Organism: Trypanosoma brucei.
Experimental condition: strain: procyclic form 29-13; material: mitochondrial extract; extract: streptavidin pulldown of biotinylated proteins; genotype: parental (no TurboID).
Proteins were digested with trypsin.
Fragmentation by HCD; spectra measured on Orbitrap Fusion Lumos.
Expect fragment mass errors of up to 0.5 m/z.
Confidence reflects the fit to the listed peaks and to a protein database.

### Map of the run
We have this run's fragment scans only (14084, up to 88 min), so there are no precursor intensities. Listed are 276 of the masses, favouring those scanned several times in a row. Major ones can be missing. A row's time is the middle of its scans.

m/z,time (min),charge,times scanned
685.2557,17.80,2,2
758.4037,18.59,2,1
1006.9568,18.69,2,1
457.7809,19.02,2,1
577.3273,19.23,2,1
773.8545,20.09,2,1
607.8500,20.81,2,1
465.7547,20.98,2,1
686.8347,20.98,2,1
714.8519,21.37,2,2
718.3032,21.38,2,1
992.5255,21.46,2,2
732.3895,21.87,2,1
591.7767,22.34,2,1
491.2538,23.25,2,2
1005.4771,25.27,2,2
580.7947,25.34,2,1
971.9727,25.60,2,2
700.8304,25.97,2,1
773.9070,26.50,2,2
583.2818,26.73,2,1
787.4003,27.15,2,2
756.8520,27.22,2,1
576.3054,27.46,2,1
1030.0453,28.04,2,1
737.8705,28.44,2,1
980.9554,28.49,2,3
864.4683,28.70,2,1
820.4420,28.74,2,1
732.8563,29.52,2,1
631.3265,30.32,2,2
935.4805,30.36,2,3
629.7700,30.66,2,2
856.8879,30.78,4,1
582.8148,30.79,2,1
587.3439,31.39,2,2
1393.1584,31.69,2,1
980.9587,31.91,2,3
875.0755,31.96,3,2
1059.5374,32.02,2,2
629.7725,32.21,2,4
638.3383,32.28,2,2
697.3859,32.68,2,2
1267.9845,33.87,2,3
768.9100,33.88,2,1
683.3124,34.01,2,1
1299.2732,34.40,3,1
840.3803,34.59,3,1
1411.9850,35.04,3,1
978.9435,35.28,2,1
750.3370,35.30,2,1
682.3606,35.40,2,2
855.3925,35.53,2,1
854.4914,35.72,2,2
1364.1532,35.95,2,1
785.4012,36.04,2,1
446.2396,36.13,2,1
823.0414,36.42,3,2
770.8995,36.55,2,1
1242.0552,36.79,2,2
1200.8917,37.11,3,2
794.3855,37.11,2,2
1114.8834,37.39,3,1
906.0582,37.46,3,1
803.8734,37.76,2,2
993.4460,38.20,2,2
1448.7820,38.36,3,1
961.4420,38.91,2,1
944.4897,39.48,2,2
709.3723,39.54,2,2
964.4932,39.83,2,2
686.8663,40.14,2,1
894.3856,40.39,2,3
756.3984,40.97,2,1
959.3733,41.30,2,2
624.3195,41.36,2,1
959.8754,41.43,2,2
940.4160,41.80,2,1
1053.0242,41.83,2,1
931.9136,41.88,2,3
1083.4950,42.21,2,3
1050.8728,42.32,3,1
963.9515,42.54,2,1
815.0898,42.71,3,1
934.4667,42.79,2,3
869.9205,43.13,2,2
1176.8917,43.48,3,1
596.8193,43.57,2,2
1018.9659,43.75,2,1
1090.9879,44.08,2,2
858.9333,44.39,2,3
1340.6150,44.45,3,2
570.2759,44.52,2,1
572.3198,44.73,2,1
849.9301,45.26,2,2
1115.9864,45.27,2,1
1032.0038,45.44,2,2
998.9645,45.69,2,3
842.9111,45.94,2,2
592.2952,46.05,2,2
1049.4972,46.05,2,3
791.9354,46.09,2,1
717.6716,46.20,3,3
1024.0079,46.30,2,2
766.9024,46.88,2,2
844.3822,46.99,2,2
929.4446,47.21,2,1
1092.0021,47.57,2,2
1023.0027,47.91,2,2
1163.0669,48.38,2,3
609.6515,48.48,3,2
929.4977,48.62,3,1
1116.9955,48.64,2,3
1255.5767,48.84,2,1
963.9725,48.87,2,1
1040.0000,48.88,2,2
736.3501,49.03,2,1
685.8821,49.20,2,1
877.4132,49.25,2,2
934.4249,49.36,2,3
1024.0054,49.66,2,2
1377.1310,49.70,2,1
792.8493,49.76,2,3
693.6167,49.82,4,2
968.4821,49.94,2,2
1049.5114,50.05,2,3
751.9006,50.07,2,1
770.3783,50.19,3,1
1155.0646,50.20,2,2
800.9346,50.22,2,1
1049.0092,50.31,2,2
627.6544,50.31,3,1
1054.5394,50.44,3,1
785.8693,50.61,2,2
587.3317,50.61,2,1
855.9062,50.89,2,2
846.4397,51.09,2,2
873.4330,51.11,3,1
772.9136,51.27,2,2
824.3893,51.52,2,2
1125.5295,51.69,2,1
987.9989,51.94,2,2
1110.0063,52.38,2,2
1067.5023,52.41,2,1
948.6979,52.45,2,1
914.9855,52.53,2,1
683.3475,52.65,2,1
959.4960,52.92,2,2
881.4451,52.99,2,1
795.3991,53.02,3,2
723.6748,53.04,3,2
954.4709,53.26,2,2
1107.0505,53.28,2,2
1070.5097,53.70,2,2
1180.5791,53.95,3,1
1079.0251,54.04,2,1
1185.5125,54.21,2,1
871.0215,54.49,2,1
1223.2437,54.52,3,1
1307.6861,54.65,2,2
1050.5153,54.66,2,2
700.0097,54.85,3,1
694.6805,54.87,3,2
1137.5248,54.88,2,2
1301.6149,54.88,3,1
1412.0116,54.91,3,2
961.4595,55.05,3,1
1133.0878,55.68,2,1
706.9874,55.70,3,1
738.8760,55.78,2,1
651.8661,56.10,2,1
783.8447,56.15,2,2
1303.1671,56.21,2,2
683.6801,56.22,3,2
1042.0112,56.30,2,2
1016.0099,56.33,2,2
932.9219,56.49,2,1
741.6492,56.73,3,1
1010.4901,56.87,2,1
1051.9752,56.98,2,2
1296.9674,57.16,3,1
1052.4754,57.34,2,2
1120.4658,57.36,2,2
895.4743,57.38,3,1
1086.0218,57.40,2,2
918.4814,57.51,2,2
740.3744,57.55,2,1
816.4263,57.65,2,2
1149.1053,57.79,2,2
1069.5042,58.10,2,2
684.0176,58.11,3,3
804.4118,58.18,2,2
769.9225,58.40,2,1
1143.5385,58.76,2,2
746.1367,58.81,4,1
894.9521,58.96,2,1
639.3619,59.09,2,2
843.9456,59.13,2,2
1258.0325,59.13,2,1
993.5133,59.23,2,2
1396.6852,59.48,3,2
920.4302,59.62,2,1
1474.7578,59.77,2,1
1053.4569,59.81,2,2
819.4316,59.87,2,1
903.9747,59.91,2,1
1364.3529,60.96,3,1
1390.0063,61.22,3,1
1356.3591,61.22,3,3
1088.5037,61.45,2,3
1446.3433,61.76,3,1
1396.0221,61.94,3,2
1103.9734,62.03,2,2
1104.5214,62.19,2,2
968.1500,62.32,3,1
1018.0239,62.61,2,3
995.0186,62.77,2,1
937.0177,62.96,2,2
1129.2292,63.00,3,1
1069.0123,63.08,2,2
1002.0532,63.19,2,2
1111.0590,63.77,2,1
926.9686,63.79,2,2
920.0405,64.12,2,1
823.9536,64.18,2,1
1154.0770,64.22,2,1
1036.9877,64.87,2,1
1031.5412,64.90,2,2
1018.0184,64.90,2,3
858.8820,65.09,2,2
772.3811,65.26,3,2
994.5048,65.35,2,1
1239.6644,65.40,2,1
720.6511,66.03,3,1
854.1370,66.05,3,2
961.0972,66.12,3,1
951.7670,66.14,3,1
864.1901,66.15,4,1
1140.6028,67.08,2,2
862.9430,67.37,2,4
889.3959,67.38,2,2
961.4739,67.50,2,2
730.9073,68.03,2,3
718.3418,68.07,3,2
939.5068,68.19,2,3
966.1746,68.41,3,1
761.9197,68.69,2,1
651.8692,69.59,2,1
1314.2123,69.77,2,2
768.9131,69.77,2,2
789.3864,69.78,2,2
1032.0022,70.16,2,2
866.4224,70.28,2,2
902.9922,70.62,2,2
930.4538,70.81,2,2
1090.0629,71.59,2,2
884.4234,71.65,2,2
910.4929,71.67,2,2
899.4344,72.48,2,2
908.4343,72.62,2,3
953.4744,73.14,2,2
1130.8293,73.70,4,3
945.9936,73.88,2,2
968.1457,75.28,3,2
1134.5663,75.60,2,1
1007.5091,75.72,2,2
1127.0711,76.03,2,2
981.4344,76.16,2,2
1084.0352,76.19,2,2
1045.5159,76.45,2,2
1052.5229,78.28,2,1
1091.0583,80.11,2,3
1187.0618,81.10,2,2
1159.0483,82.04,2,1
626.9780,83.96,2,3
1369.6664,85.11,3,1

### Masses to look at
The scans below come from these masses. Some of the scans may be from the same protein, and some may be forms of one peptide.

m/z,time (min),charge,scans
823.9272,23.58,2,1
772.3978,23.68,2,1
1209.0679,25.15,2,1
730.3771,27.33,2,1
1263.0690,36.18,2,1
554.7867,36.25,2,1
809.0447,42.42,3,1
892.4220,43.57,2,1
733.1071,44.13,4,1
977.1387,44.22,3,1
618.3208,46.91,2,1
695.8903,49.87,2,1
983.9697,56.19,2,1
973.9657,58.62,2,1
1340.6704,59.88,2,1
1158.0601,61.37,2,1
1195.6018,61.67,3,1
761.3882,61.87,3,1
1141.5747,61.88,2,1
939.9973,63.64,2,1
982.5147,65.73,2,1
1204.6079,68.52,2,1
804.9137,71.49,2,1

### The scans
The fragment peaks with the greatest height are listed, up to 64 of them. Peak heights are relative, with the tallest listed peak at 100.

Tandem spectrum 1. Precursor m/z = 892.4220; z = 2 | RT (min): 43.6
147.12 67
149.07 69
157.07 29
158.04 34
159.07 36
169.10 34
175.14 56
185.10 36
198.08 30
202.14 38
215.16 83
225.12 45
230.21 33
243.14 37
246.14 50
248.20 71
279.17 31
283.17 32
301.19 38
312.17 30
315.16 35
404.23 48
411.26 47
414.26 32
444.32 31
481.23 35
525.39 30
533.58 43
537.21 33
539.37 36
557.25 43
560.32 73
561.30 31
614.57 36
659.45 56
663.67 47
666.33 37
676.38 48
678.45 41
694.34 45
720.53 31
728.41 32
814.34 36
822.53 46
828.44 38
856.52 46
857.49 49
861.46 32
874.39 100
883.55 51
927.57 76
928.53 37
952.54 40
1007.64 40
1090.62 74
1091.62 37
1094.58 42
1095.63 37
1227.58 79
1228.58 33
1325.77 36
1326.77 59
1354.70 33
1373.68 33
Putative peptide: ELSNLHYLC[Carbamidomethyl]ENYTK
Reliability: 99%
Protein: ER membrane protein complex subunit 2 (Tb07.2F2.580, Q57VI5)
Explained peaks: 147.12 y1 | 215.16 a2 | 225.12 b2-H2O | 243.14 b2 | 248.20 y2 | 312.17 b3-H2O | 411.26 y3 | 444.32 b4 | 525.39 y4 | 557.25 b5 | 614.57 y9++ | 676.38 b6-H2O | 694.34 b6 | 814.34 y6 | 857.49 b7 | 883.55 precursor-H2O++ | 927.57 y7 | 928.53 y7 13C | 952.54 b8-H2O | 1090.62 y8 | 1091.62 y8 13C | 1227.58 y9 | 1228.58 y9 13C | 1373.68 b11

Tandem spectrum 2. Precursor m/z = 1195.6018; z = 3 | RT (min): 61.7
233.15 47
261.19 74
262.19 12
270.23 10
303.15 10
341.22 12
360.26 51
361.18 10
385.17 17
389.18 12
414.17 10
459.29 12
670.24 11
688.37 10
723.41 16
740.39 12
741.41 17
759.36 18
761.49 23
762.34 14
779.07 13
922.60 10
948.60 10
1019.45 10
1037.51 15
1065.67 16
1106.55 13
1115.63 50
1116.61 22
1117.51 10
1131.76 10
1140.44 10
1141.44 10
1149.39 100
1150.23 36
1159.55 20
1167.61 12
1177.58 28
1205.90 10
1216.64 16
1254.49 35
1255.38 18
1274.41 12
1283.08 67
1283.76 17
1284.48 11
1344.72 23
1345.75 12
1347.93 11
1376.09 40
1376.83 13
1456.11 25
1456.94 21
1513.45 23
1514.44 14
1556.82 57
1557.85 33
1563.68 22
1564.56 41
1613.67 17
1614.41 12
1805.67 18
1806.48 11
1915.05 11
Putative peptide: FIVVTDC[Carbamidomethyl]GEGPLPATLGSTLPDKTPAADISEEGAR
Reliability: 99%
Protein: Peptidyl-prolyl cis-trans isomerase (Tb08.5H5.440, Q57UJ5)
Explained peaks: 233.15 a2 | 261.19 b2 | 303.15 y3 | 360.26 b3 | 361.18 b3 13C | 459.29 b4 | 761.49 y7 | 762.34 y7 13C | 779.07 y15++ | 1115.63 y11 | 1116.61 y11 13C | 1149.39 y23++ | 1205.90 y24++ | 1216.64 y12 | 1254.49 y25++ | 1283.08 y26++ | 1284.48 b25++ | 1344.72 y13 | 1345.75 y13 13C | 1376.09 y28++ | 1456.11 y29++ | 1513.45 y30++ | 1556.82 y15 | 1563.68 y31++ | 1613.67 y32++ | 1915.05 y19

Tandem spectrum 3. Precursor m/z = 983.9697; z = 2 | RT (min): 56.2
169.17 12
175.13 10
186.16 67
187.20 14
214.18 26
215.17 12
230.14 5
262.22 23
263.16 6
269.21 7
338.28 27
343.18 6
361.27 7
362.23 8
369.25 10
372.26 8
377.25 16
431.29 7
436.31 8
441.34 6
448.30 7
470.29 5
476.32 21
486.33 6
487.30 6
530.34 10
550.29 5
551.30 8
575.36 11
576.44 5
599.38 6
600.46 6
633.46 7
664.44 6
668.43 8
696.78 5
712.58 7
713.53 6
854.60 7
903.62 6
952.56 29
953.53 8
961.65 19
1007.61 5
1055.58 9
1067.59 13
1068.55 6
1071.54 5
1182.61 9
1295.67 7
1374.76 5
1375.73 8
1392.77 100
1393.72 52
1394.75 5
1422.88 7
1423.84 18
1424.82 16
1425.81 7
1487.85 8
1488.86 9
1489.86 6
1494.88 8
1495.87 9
Putative peptide: VDFNVPLDDGNITNDYR
Reliability: 99%
Protein: Phosphoglycerate kinase, cytosolic (P07377)
Explained peaks: 175.13 y1 | 215.17 b2 | 338.28 y2 | 362.23 b3 | 436.31 y3-NH3 | 448.30 a4 | 476.32 b4 | 550.29 y4-NH3 | 575.36 b5 | 576.44 b5 13C | 668.43 y5 | 952.56 y8 | 953.53 y8 13C | 1055.58 b10-NH3 | 1067.59 y9 | 1068.55 y9 13C | 1182.61 y10 | 1295.67 y11 | 1374.76 y12-H2O | 1375.73 y12-NH3 | 1392.77 y12 | 1393.72 y12 13C

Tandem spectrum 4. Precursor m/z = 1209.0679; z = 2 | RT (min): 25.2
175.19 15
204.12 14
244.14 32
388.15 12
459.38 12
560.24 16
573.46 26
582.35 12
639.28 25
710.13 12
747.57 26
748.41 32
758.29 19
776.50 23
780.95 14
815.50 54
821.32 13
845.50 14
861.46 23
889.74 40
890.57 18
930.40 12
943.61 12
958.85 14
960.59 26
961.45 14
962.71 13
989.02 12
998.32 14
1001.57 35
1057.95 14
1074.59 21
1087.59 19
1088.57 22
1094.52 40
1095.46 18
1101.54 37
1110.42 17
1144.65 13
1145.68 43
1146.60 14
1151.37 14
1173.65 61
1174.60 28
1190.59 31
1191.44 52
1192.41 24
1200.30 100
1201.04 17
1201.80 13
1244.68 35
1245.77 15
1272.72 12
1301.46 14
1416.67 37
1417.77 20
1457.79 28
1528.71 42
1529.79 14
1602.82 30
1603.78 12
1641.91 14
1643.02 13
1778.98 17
Putative peptide: GAANSTHHLANAVGDADGGQGGAGSPK
Reliability: 99%
Protein: Uncharacterized protein (Tb11.02.1500, Q386B4)
Explained peaks: 244.14 y2 | 459.38 y5 | 573.46 y7 | 639.28 b7 | 748.41 a8 | 758.29 b8-H2O or y9 | 776.50 b8 | 815.50 y10 | 861.46 a9 | 930.40 y11 | 943.61 b10-NH3 | 958.85 y21++ | 960.59 b10 | 961.45 b10 13C | 1001.57 y12 | 1074.59 b11 | 1087.59 b25++ | 1145.68 b12 | 1146.60 b12 13C | 1173.65 y14 | 1174.60 y14 13C | 1200.30 precursor-H2O++ | 1244.68 b13 | 1245.77 b13 13C | 1272.72 y15 | 1416.67 b15 | 1417.77 b15 13C | 1457.79 y17 | 1528.71 y18 | 1529.79 y18 13C | 1602.82 b17 | 1603.78 b17 13C | 1641.91 y19 | 1643.02 y19 13C | 1778.98 y20

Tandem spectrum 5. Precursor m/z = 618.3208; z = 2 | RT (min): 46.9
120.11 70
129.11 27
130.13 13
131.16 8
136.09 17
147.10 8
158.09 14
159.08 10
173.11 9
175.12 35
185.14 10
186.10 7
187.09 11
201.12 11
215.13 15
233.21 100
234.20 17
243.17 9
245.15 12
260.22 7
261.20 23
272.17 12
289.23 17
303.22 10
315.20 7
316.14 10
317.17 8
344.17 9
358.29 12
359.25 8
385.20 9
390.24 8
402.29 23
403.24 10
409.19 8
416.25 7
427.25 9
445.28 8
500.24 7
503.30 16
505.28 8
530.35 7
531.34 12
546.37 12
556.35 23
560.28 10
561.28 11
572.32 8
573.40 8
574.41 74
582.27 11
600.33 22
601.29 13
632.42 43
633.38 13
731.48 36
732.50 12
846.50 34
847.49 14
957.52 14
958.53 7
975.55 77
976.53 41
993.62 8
Putative peptide: FIEDVTEIGGR
Reliability: 99%
Protein: sphinganine-1-phosphate aldolase (Tb06.4F7.930, Q585W1)
Explained peaks: 175.12 y1 | 215.13 y2-NH3 | 233.21 a2 | 243.17 b2-H2O | 261.20 b2 | 272.17 y3-NH3 | 289.23 y3 | 390.24 b3 | 402.29 y4 | 505.28 b4 | 531.34 y5 | 632.42 y6 | 633.38 y6 13C | 731.48 y7 | 732.50 y7 13C | 846.50 y8 | 847.49 y8 13C | 957.52 y9-H2O | 975.55 y9 | 976.53 y9 13C

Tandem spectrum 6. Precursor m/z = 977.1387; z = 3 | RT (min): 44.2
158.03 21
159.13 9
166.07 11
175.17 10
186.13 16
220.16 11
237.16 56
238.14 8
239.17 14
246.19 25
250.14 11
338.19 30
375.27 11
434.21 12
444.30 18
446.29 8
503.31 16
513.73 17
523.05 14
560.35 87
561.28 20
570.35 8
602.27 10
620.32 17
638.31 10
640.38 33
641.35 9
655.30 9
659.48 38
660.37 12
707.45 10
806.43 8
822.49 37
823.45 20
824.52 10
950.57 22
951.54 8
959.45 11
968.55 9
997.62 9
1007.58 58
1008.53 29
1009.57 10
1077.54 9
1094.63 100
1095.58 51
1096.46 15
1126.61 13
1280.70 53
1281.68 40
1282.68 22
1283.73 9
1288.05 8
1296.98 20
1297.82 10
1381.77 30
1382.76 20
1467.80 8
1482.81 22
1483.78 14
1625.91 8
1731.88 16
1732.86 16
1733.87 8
Putative peptide: VHTPANATHDIFGTGQGVEDIEPVHC[Carbamidomethyl]K
Reliability: 90%
Protein: Flagellum targeting protein kharon1 (Tb10.6k15.1500, Q38A80)
Explained peaks: 237.16 b2 | 338.19 b3 | 444.30 y3 | 523.05 b10++ | 602.27 b6-H2O or b18+++ | 620.32 b6 | 640.38 y5 | 641.35 y5 13C | 997.62 y8 | 1126.61 y9 | 1282.68 y11 | 1283.73 y11 13C | 1296.98 y24++ | 1467.80 y13 | 1625.91 y15

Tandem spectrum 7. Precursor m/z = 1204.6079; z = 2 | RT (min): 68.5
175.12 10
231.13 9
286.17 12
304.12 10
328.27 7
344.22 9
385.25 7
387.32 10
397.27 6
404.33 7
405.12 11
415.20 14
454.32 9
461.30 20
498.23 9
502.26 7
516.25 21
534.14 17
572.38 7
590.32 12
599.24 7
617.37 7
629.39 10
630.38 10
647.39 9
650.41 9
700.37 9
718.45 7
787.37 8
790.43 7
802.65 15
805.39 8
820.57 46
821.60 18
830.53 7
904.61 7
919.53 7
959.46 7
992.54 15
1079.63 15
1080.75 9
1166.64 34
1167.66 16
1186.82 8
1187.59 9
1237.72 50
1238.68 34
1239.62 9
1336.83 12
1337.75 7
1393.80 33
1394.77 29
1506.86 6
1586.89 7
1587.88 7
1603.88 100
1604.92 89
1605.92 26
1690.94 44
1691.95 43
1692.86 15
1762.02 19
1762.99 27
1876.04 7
Putative peptide: TSDTELASPLGVASSGDGINTLFR
Reliability: 99%
Protein: Uncharacterized protein (Tb11.18.0003, Q386T2)
Explained peaks: 175.12 y1 | 286.17 b3-H2O | 304.12 b3 | 387.32 b4-H2O | 405.12 b4 | 516.25 b5-H2O | 534.14 b5 | 629.39 b6-H2O | 647.39 b6 | 650.41 y5 | 700.37 b7-H2O | 718.45 b7 | 787.37 b8-H2O | 802.65 y16++ | 805.39 b8 | 820.57 y7 | 821.60 y7 13C | 992.54 y9 | 1079.63 y10 | 1080.75 y10 13C | 1166.64 y11 | 1167.66 y11 13C | 1237.72 y12 | 1238.68 y12 13C | 1336.83 y13 | 1337.75 y13 13C | 1393.80 y14 | 1394.77 y14 13C | 1506.86 y15 | 1586.89 y16-NH3 | 1587.88 y16-NH3 13C | 1603.88 y16 | 1604.92 y16 13C | 1690.94 y17 | 1691.95 y17 13C | 1762.02 y18

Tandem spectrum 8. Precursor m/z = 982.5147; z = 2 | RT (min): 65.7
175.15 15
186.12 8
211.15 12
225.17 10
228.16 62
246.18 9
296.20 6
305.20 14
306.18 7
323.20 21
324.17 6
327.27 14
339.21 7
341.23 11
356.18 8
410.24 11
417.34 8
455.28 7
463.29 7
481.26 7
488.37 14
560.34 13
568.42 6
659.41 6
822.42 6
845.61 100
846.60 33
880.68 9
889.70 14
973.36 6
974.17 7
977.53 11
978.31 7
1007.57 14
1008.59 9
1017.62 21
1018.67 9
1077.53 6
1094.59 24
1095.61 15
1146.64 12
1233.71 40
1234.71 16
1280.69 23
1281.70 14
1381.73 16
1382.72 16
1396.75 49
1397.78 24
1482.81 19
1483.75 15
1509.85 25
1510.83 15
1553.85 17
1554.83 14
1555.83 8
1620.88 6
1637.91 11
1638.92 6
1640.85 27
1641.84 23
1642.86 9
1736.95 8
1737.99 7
Putative peptide: VQVQLYSEGDPFIALER
Reliability: 99%
Protein: Procyclic form surface glycoprotein (Tb10.26.0790, Q389L7)
Explained peaks: 175.15 y1 | 211.15 b2-NH3 | 228.16 b2 | 327.27 b3 | 417.34 y3 | 455.28 b4 | 488.37 y4 | 568.42 b5 | 845.61 y7 | 846.60 y7 13C | 1017.62 y9 | 1018.67 y9 13C | 1146.64 y10 | 1233.71 y11 | 1234.71 y11 13C | 1396.75 y12 | 1397.78 y12 13C | 1509.85 y13 | 1510.83 y13 13C | 1620.88 y14-NH3 | 1637.91 y14 | 1638.92 y14 13C | 1736.95 y15 | 1737.99 y15 13C

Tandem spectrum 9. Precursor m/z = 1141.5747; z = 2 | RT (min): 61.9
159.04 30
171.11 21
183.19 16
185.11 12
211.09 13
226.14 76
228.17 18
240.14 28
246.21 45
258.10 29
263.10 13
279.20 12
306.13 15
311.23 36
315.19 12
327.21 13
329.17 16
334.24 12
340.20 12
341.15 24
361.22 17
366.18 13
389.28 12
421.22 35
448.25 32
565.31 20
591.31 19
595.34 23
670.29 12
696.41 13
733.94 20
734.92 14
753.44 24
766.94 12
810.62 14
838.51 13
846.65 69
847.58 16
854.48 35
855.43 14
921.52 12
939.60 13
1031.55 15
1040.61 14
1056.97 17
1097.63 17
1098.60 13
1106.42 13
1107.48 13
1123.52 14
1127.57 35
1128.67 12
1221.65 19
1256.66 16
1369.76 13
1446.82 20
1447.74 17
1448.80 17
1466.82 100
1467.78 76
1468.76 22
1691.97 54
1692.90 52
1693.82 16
Putative peptide: AVSAFDPKPLESWTGTFSDVK
Reliability: 99%
Protein: Procyclic form surface glycoprotein (Tb10.26.0790, Q389L7)
Explained peaks: 159.04 imm(W) | 171.11 b2 | 228.17 y2-H2O | 240.14 b3-H2O | 246.21 y2 | 258.10 b3 | 311.23 b4-H2O | 329.17 b4 | 361.22 y3 | 448.25 y4 | 591.31 b6 | 595.34 y5 | 670.29 b7-H2O | 696.41 y6 | 733.94 y13++ | 753.44 y7 | 846.65 y15++ | 854.48 y8 | 855.43 y8 13C | 1040.61 y9 | 1127.57 y10 | 1128.67 y10 13C | 1256.66 y11 | 1369.76 y12 | 1466.82 y13 | 1467.78 y13 13C | 1691.97 y15 | 1692.90 y15 13C

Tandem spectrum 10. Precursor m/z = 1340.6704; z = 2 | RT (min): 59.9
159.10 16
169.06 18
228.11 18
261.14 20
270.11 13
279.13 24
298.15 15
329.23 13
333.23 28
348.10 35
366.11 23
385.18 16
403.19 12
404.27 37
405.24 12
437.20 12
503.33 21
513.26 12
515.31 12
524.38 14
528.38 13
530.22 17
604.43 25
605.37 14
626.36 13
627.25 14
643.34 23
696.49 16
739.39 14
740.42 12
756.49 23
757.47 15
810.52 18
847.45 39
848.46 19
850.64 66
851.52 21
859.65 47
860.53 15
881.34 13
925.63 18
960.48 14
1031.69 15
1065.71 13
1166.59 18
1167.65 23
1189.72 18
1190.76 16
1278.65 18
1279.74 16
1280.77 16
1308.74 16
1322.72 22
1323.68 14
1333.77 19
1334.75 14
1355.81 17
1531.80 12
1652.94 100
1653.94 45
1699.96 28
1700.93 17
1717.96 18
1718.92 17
Putative peptide: GLFSSYPYIPEASTGAASAGGPAGPNIK
Reliability: 90%
Protein: Uncharacterized protein (Tb07.5F10.850, Q57UM2)
Explained peaks: 528.38 y5 | 627.25 a6 | 696.49 y7 | 810.52 y9 | 881.34 y10 | 1167.65 y14 | 1355.81 y16 | 1652.94 y19 | 1653.94 y19 13C

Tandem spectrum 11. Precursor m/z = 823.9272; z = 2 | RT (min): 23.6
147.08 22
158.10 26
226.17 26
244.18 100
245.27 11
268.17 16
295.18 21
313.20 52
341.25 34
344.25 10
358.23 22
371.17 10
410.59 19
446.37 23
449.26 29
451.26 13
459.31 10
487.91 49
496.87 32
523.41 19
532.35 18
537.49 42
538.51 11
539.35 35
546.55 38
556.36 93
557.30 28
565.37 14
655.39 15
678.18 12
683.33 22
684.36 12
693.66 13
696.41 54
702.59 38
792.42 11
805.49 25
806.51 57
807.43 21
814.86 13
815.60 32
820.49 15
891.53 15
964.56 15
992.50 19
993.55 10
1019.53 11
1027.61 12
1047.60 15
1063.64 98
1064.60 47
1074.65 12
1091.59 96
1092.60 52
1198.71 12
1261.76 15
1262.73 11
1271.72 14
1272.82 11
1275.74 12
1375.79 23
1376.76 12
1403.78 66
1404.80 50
Putative peptide: [Acetyl]-SYRPHHATVPTNPK
Reliability: 99%
Protein: Peptidyl-prolyl cis-trans isomerase (Tb11.03.0250, Q387G2)
Explained peaks: 147.08 y1 | 226.17 y2-H2O | 244.18 y2 | 341.25 y3-NH3 | 358.23 y3 | 446.37 b7++ | 449.26 b3 | 459.31 y4 | 496.87 b8++ | 539.35 y5-NH3 | 556.36 y5 | 557.30 y5 13C | 655.39 y6 | 678.18 y12++ | 683.33 b5 | 684.36 b5 13C | 702.59 b12++ | 792.42 a6 | 814.86 precursor-H2O++ | 820.49 b6 | 891.53 b7 | 964.56 y9 | 992.50 b8 | 993.55 b8 13C | 1074.65 b9-NH3 | 1091.59 b9 | 1092.60 b9 13C | 1198.71 y11 | 1271.72 b11-H2O | 1272.82 b11-H2O 13C | 1403.78 b12 | 1404.80 b12 13C

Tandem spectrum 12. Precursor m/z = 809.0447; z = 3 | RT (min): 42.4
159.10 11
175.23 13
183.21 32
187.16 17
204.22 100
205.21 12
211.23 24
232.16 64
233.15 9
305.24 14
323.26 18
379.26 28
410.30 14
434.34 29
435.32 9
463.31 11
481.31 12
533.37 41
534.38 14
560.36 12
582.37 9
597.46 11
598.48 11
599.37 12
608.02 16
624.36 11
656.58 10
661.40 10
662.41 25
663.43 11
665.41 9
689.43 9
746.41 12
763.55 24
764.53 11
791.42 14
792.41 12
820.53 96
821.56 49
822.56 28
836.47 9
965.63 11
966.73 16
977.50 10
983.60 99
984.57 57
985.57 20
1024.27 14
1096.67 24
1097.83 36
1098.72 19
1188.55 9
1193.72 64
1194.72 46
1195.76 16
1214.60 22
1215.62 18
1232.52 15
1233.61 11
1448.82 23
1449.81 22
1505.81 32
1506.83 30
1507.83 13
Putative peptide: C[Carbamidomethyl]AFDSTTHGPGTPLYGTEVGTTR
Reliability: 99%
Protein: Mitochondrial processing peptidase, beta subunit, putative (Tb05.28F8.230, Q57W51)
Explained peaks: 175.23 y1 | 204.22 a2 | 232.16 b2 | 379.26 b3 | 434.34 y4 | 435.32 y4 13C | 533.37 y5 | 534.38 y5 13C | 582.37 y17+++ | 597.46 y11++ | 608.02 b12-H2O++ | 656.58 b13-H2O++ | 662.41 y6 | 663.43 y6 13C | 665.41 b13++ | 763.55 y7 | 764.53 y7 13C | 820.53 y8 | 821.56 y8 13C | 965.63 y9-H2O | 966.73 y19++ | 977.50 b9 | 983.60 y9 | 984.57 y9 13C | 1024.27 y20++ | 1096.67 y10 | 1097.83 y21++ | 1193.72 y11 | 1194.72 y11 13C | 1214.60 b12-H2O | 1215.62 b12-H2O 13C | 1232.52 b12 | 1233.61 b12 13C | 1448.82 y14 | 1449.81 y14 13C | 1505.81 y15 | 1506.83 y15 13C

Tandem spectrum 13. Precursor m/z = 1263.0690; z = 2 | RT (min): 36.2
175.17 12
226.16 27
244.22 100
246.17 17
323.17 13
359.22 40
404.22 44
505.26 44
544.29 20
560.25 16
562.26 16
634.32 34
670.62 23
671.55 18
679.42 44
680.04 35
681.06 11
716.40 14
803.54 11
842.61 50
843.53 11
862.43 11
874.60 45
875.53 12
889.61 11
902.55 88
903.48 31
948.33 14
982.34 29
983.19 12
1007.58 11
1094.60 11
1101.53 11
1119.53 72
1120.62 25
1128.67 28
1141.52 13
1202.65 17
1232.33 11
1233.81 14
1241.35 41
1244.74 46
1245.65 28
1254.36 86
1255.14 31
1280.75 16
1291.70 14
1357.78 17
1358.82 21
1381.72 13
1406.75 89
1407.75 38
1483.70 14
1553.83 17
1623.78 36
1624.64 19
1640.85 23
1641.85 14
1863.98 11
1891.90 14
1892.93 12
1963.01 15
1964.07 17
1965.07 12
Putative peptide: TTRPPYSVPEYDGNNAEETC[Carbamidomethyl]PK
Reliability: 99%
Protein: Flagellum targeting protein kharon1 (Tb10.6k15.1500, Q38A80)
Explained peaks: 175.17 a2 | 226.16 y2-H2O | 244.22 y2 | 359.22 b3 | 404.22 y3 | 505.26 y4 | 634.32 y5 | 716.40 b6 | 803.54 b7 | 874.60 a8 | 902.55 b8 | 903.48 b8 13C | 948.33 y8 | 1101.53 y10-H2O | 1119.53 y10 | 1120.62 y10 13C | 1128.67 b10 | 1141.52 b20++ | 1254.36 precursor-H2O++ | 1291.70 b11 | 1406.75 b12 | 1407.75 b12 13C | 1623.78 y14 | 1624.64 y14 13C | 1891.90 b17 | 1892.93 b17 13C

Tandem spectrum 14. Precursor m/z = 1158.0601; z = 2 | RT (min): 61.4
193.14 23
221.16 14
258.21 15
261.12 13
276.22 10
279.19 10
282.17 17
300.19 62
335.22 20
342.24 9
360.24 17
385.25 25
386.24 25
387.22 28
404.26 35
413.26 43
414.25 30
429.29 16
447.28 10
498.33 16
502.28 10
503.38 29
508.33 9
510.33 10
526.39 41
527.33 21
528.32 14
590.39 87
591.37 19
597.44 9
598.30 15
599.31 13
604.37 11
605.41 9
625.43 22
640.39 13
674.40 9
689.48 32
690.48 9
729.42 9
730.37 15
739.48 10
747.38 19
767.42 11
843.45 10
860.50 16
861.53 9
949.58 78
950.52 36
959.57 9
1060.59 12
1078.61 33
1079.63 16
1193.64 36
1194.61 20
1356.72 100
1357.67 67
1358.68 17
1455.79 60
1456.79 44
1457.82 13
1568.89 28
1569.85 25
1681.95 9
Putative peptide: GYNPSDLLVYDEPYVSVQEK
Reliability: 99%
Protein: Flagellum targeting protein kharon1 (Tb10.6k15.1500, Q38A80)
Explained peaks: 193.14 a2 | 221.16 b2 | 258.21 y2-H2O | 276.22 y2 | 335.22 b3 | 387.22 y3-NH3 | 404.26 y3 | 502.28 b5-NH3 | 503.38 y4 | 590.39 y5 | 591.37 y5 13C | 597.44 y10++ | 689.48 y6 | 690.48 y6 13C | 729.42 b7-H2O | 730.37 b7-NH3 | 747.38 b7 | 843.45 b8-NH3 | 860.50 b8 | 861.53 b8 13C | 949.58 y8 | 950.52 y8 13C | 959.57 b9 | 1060.59 y9-H2O | 1078.61 y9 | 1079.63 y9 13C | 1193.64 y10 | 1194.61 y10 13C | 1356.72 y11 | 1357.67 y11 13C | 1455.79 y12 | 1456.79 y12 13C | 1568.89 y13 | 1569.85 y13 13C | 1681.95 y14

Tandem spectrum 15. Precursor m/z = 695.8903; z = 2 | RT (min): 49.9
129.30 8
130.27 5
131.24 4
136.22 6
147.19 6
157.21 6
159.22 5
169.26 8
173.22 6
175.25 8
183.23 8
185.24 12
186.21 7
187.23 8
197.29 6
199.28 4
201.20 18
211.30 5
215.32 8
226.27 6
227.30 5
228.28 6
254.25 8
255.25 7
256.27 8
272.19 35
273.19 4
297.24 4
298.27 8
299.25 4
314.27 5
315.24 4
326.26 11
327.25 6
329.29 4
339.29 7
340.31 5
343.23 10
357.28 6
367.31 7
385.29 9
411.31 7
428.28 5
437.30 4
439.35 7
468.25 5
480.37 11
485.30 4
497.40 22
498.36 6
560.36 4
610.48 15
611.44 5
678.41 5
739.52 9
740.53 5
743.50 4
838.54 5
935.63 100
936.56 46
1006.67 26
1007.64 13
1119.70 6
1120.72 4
Putative peptide: EAALAPVELPGPAR
Reliability: 99%
Protein: Uncharacterized protein (Tb07.5F10.850, Q57UM2)
Explained peaks: 157.21 y1-H2O | 173.22 a2 | 175.25 y1 | 183.23 b2-H2O | 201.20 b2 | 228.28 y2-H2O | 254.25 b3-H2O | 272.19 b3 | 326.26 y3-NH3 | 343.23 y3 | 357.28 a4 | 367.31 b4-H2O | 385.29 b4 | 428.28 a5 | 480.37 y5-NH3 | 497.40 y5 | 498.36 y5 13C | 610.48 y6 | 611.44 y6 13C | 739.52 y7 | 740.53 y7 13C | 838.54 y8 | 935.63 y9 | 936.56 y9 13C | 1006.67 y10 | 1007.64 y10 13C | 1119.70 y11 | 1120.72 y11 13C

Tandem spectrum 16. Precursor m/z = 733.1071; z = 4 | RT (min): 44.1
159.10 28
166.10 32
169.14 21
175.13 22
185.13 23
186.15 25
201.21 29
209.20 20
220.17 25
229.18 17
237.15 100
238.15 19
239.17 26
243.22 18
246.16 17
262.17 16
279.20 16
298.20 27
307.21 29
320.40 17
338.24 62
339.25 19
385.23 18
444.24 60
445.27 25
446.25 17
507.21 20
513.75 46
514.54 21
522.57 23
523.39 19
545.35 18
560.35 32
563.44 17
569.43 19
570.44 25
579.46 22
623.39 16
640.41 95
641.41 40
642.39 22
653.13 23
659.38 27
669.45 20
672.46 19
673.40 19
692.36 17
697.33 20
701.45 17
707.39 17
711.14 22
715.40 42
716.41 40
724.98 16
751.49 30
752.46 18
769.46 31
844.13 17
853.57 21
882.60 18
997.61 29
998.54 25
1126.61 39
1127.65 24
Same neutral mass as scan 6, in a different charge state and at about the same time. Recurring here: that scan's b2, b3, y3, y5, y8 and y9.
Putative peptide: VHTPANATHDIFGTGQGVEDIEPVHC[Carbamidomethyl]K
Reliability: 99%
Protein: Flagellum targeting protein kharon1 (Tb10.6k15.1500, Q38A80)
Explained peaks: 209.20 a2 | 237.15 b2 | 307.21 y2 | 338.24 b3 | 385.23 y6++ | 444.24 y3 | 445.27 y3 13C | 579.46 b11++ | 623.39 y5-NH3 | 640.41 y5 | 641.41 y5 13C | 653.13 b12++ | 672.46 b13-H2O++ | 751.49 b15-H2O++ or y6-H2O | 769.46 y6 | 844.13 b17-H2O++ | 882.60 y7 | 997.61 y8 | 1126.61 y9 | 1127.65 y9 13C

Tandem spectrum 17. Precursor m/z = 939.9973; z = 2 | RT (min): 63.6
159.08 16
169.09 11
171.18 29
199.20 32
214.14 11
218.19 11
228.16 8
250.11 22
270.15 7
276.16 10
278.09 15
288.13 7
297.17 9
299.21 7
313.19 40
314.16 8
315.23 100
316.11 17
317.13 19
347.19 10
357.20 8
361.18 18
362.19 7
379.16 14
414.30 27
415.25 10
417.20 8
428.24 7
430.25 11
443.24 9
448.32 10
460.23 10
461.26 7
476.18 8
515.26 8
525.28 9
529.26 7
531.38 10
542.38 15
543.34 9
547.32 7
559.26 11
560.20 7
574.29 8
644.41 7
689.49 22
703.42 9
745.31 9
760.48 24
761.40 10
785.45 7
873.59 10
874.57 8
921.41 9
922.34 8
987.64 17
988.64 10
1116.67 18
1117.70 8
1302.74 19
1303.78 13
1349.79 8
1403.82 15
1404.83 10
Putative peptide: VVNYTWENLAFQVPAK
Reliability: 99%
Protein: ABC transporter, putative (Tb09.160.4600, Q38EU8)
Explained peaks: 159.08 imm(W) | 171.18 a2 | 199.20 b2 | 218.19 y2 | 297.17 y3-H2O | 313.19 b3 | 315.23 y3 | 414.30 y4 | 415.25 y4 13C | 448.32 a4 | 476.18 b4 | 525.28 y5-NH3 | 542.38 y5 | 559.26 b5-H2O | 689.49 y6 | 760.48 y7 | 761.40 y7 13C | 873.59 y8 | 987.64 y9 | 988.64 y9 13C | 1116.67 y10 | 1117.70 y10 13C | 1302.74 y11 | 1303.78 y11 13C | 1403.82 y12 | 1404.83 y12 13C

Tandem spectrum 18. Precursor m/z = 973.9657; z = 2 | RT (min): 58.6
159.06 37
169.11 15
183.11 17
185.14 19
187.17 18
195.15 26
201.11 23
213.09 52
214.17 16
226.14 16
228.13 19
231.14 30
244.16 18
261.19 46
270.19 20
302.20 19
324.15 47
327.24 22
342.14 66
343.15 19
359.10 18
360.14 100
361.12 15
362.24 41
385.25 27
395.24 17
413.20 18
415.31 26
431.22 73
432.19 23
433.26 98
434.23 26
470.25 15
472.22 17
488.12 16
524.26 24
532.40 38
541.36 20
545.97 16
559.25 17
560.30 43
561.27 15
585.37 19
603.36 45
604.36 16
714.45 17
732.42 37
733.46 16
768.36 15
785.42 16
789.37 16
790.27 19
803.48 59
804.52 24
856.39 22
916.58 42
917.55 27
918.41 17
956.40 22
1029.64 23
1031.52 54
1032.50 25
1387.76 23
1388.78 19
Putative peptide: [Acetyl]-STEAEDDQLLAEAVATNK
Reliability: 99%
Protein: Uncharacterized protein (Tb11.18.0003, Q386T2)
Explained peaks: 213.09 b2-H2O | 231.14 b2 | 244.16 y2-NH3 | 261.19 y2 | 342.14 b3-H2O | 360.14 b3 | 361.12 b3 13C | 362.24 y3 | 413.20 b4-H2O | 415.31 y4-H2O | 431.22 b4 | 432.19 b4 13C | 433.26 y4 | 434.23 y4 13C | 532.40 y5 | 560.30 b5 | 561.27 b5 13C | 585.37 y6-H2O | 603.36 y6 | 604.36 y6 13C | 714.45 y7-H2O | 732.42 y7 | 733.46 y7 13C | 785.42 y8-H2O or y15-H2O++ | 790.27 b7 | 803.48 y8 | 804.52 y8 13C | 916.58 y9 | 917.55 y9 13C | 918.41 b8 | 1029.64 y10 | 1031.52 b9 | 1032.50 b9 13C | 1387.76 y13 | 1388.78 y13 13C

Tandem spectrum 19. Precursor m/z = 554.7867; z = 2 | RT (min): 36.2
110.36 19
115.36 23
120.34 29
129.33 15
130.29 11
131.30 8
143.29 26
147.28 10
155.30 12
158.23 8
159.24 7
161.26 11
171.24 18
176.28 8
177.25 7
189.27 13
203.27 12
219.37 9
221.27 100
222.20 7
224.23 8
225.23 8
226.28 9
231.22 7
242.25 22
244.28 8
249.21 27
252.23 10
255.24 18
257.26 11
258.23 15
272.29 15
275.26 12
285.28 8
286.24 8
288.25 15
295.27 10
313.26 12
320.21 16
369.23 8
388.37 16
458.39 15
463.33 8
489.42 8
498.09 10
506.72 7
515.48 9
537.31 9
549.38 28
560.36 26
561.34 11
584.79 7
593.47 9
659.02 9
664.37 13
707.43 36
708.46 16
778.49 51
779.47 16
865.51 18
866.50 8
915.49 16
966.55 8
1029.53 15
Putative peptide: AATSAFGDLQK
Reliability: 99%
Protein: Mitochondrial processing peptidase, beta subunit, putative (Tb05.28F8.230, Q57W51)
Explained peaks: 143.29 b2 | 147.28 y1 | 226.28 b3-H2O | 244.28 b3 | 257.26 y2-H2O | 258.23 y2-NH3 | 275.26 y2 | 313.26 b4-H2O | 388.37 y3 | 549.38 b6 | 560.36 y5 | 561.34 y5 13C | 707.43 y6 | 708.46 y6 13C | 778.49 y7 | 779.47 y7 13C | 865.51 y8 | 866.50 y8 13C | 966.55 y9

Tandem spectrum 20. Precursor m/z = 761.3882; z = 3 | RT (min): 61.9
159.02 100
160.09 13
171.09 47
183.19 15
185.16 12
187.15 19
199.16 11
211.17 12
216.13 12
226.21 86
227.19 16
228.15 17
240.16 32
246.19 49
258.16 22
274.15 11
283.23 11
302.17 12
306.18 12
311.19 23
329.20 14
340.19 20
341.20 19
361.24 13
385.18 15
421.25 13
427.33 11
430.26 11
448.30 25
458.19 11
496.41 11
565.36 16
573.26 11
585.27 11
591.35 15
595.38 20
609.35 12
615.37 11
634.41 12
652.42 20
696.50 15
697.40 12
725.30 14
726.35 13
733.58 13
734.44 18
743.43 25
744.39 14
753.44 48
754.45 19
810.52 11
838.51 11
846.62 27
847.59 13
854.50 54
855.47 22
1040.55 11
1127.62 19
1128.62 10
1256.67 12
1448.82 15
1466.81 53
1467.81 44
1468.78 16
Same neutral mass as scan 9, in a different charge state and at about the same time. Recurring here: that scan's y6, y7, y8, y9, y10, y11, y13 and y15++.
Putative peptide: AVSAFDPKPLESWTGTFSDVK
Reliability: 99%
Protein: Procyclic form surface glycoprotein (Tb10.26.0790, Q389L7)
Explained peaks: 159.02 imm(W) | 171.09 b2 | 240.16 b3-H2O | 246.19 y2 | 258.16 b3 | 311.19 b4-H2O | 329.20 b4 | 361.24 y3 | 430.26 y4-H2O | 448.30 y4 | 573.26 b6-H2O | 591.35 b6 | 595.38 y5 | 696.50 y6 | 753.44 y7 | 754.45 y7 13C | 846.62 y15++ | 854.50 y8 | 855.47 y8 13C | 1040.55 y9 | 1127.62 y10 | 1128.62 y10 13C | 1256.67 y11 | 1466.81 y13 | 1467.81 y13 13C

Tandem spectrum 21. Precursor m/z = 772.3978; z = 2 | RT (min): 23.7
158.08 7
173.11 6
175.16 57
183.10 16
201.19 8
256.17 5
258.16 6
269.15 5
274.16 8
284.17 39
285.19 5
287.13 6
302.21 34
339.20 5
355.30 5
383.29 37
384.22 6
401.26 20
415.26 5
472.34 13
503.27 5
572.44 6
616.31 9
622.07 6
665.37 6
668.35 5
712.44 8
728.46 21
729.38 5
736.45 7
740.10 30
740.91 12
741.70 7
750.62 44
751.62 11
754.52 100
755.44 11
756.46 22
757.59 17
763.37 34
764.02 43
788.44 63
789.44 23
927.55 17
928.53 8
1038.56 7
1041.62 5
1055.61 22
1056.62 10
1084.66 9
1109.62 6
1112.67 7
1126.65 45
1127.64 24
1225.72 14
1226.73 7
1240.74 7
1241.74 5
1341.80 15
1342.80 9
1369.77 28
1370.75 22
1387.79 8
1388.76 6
Putative peptide: [Acetyl]-SATVAQRPSTAQER
Reliability: 99%
Protein: Flagellum targeting protein kharon1 (Tb10.6k15.1500, Q38A80)
Explained peaks: 158.08 y1-NH3 | 173.11 a2 | 175.16 y1 | 183.10 b2-H2O | 201.19 b2 | 274.16 a3 | 284.17 b3-H2O | 287.13 y2-NH3 | 302.21 b3 | 383.29 b4-H2O | 401.26 b4 | 415.26 y3-NH3 | 472.34 b5 | 503.27 y4 | 622.07 y11++ | 728.46 a7 | 756.46 b7 | 763.37 precursor-H2O++ | 788.44 y7 | 789.44 y7 13C | 927.55 y8-NH3 | 928.53 y8-NH3 13C | 1041.62 b10 | 1055.61 y9-NH3 | 1056.62 y9-NH3 13C | 1084.66 a11 | 1112.67 b11 | 1126.65 y10-NH3 | 1127.64 y10-NH3 13C | 1225.72 y11-NH3 | 1226.73 y11-NH3 13C | 1240.74 b12 | 1241.74 b12 13C | 1369.77 b13 | 1370.75 b13 13C

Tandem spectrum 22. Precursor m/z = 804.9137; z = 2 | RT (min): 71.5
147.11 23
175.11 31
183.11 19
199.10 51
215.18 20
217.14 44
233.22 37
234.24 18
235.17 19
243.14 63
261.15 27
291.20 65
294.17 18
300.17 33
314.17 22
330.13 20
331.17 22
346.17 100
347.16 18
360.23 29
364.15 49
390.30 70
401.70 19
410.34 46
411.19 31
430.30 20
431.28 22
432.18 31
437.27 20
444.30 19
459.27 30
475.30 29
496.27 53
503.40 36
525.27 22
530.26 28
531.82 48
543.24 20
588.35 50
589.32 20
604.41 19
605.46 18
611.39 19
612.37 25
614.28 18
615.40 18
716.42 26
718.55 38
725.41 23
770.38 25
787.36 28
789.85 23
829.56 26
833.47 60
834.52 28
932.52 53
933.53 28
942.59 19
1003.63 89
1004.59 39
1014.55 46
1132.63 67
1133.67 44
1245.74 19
Putative peptide: ESFLEAVDNTLVGSK
Reliability: 99%
Protein: Zinc metallopeptidase, putative (Tb10.05.0230, Q388P7)
Explained peaks: 147.11 y1 | 199.10 b2-H2O | 217.14 b2 | 234.24 y2 | 291.20 y3 | 346.17 b3-H2O | 364.15 b3 | 390.30 y4 | 459.27 b4-H2O | 503.40 y5 | 588.35 b5-H2O | 589.32 b5-H2O 13C | 604.41 y6 | 718.55 y7 | 833.47 y8 | 834.52 y8 13C | 932.52 y9 | 933.53 y9 13C | 1003.63 y10 | 1004.59 y10 13C | 1132.63 y11 | 1133.67 y11 13C | 1245.74 y12

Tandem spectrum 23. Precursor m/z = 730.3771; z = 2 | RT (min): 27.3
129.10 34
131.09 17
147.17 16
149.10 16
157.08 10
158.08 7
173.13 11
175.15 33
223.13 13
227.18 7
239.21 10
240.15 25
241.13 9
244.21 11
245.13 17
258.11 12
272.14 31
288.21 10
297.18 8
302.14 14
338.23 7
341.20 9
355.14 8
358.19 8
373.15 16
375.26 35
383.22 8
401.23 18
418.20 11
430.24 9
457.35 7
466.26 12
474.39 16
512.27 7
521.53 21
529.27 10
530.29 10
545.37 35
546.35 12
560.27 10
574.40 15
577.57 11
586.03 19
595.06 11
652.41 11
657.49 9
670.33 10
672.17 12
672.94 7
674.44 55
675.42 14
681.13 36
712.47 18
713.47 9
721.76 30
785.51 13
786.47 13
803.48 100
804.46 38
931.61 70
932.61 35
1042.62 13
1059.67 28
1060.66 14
Putative peptide: VGDEQKEEAVSLR
Reliability: 99%
Protein: ER membrane protein complex subunit 2 (Tb07.2F2.580, Q57VI5)
Explained peaks: 129.10 a2 | 157.08 b2 | 175.15 y1 | 244.21 a3 | 272.14 b3 | 288.21 y2 | 358.19 y3-NH3 | 373.15 a4 | 375.26 y3 | 383.22 b4-H2O | 401.23 b4 | 474.39 y4 | 512.27 b5-NH3 | 529.27 b5 | 545.37 y5 | 546.35 y5 13C | 595.06 y10++ | 652.41 y11++ | 657.49 b6 or y6-NH3 | 674.44 y6 | 675.42 y6 13C | 681.13 y12++ | 785.51 y7-H2O | 786.47 b7 or y7-NH3 | 803.48 y7 | 804.46 y7 13C | 931.61 y8 | 932.61 y8 13C | 1042.62 y9-NH3 | 1059.67 y9 | 1060.66 y9 13C

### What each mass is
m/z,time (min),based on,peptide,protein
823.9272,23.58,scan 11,[Acetyl]-SYRPHHATVPTNPK,Peptidyl-prolyl cis-trans isomerase (Q387G2)
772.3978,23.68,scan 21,[Acetyl]-SATVAQRPSTAQER,Flagellum targeting protein kharon1 (Q38A80)
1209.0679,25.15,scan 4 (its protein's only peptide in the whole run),GAANSTHHLANAVGDADGGQGGAGSPK,Uncharacterized protein (Q386B4) (rests on one peptide)
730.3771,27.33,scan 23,VGDEQKEEAVSLR,Tb07.2F2.580
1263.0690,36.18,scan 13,TTRPPYSVPEYDGNNAEETC[Carbamidomethyl]PK,Flagellum targeting protein kharon1 (Q38A80)
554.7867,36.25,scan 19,AATSAFGDLQK,Tb05.28F8.230
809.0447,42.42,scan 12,C[Carbamidomethyl]AFDSTTHGPGTPLYGTEVGTTR,Tb05.28F8.230
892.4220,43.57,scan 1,ELSNLHYLC[Carbamidomethyl]ENYTK,Tb07.2F2.580
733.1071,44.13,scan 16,VHTPANATHDIFGTGQGVEDIEPVHC[Carbamidomethyl]K,Flagellum targeting protein kharon1 (Q38A80)
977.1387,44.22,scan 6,VHTPANATHDIFGTGQGVEDIEPVHC[Carbamidomethyl]K,Flagellum targeting protein kharon1 (Q38A80)
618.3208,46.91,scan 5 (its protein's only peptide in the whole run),FIEDVTEIGGR,Tb06.4F7.930 (rests on one peptide)
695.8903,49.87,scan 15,EAALAPVELPGPAR,Tb07.5F10.850
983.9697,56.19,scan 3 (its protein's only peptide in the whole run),VDFNVPLDDGNITNDYR,"Phosphoglycerate kinase, cytosolic (P07377) (rests on one peptide)"
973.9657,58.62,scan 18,[Acetyl]-STEAEDDQLLAEAVATNK,Uncharacterized protein (Q386T2)
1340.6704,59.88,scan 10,GLFSSYPYIPEASTGAASAGGPAGPNIK,Tb07.5F10.850
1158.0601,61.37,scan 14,GYNPSDLLVYDEPYVSVQEK,Flagellum targeting protein kharon1 (Q38A80)
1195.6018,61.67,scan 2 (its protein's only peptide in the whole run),FIVVTDC[Carbamidomethyl]GEGPLPATLGSTLPDKTPAADISEEGAR,Tb08.5H5.440 (rests on one peptide)
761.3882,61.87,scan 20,AVSAFDPKPLESWTGTFSDVK,Procyclic form surface glycoprotein (Q389L7)
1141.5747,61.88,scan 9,AVSAFDPKPLESWTGTFSDVK,Procyclic form surface glycoprotein (Q389L7)
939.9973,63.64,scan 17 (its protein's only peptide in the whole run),VVNYTWENLAFQVPAK,"ABC transporter, putative (Q38EU8) (rests on one peptide)"
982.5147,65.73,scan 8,VQVQLYSEGDPFIALER,Procyclic form surface glycoprotein (Q389L7)
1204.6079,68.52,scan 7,TSDTELASPLGVASSGDGINTLFR,Uncharacterized protein (Q386T2)
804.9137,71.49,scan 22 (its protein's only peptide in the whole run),ESFLEAVDNTLVGSK,"Zinc metallopeptidase, putative (Q388P7) (rests on one peptide)"

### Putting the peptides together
- Scans 1 and 23: 2 peptides of ER membrane protein complex subunit 2 (Tb07.2F2.580, Q57VI5). These scans cover residues 192-205 and 282-294 of its 322 residues.
- Scans 6, 13, 14, 16 and 21: 4 peptides of Flagellum targeting protein kharon1 (Tb10.6k15.1500, Q38A80). These scans cover residues 2-15, 167-188, 273-299 and 327-346 of its 411 residues.
- Scans 7 and 18: 2 peptides of Uncharacterized protein (Tb11.18.0003, Q386T2). These scans cover residues 2-43 of its 809 residues.
- Scans 8, 9 and 20: 2 peptides of Procyclic form surface glycoprotein (Tb10.26.0790, Q389L7). These scans cover residues 51-71 and 232-248 of its 425 residues.
- Scans 10 and 15: 2 peptides of Uncharacterized protein (Tb07.5F10.850, Q57UM2). These scans cover residues 128-155 and 305-318 of its 320 residues.
- Scans 12 and 19: 2 peptides of Mitochondrial processing peptidase, beta subunit, putative (Tb05.28F8.230, Q57W51). These scans cover residues 177-199 and 234-244 of its 489 residues.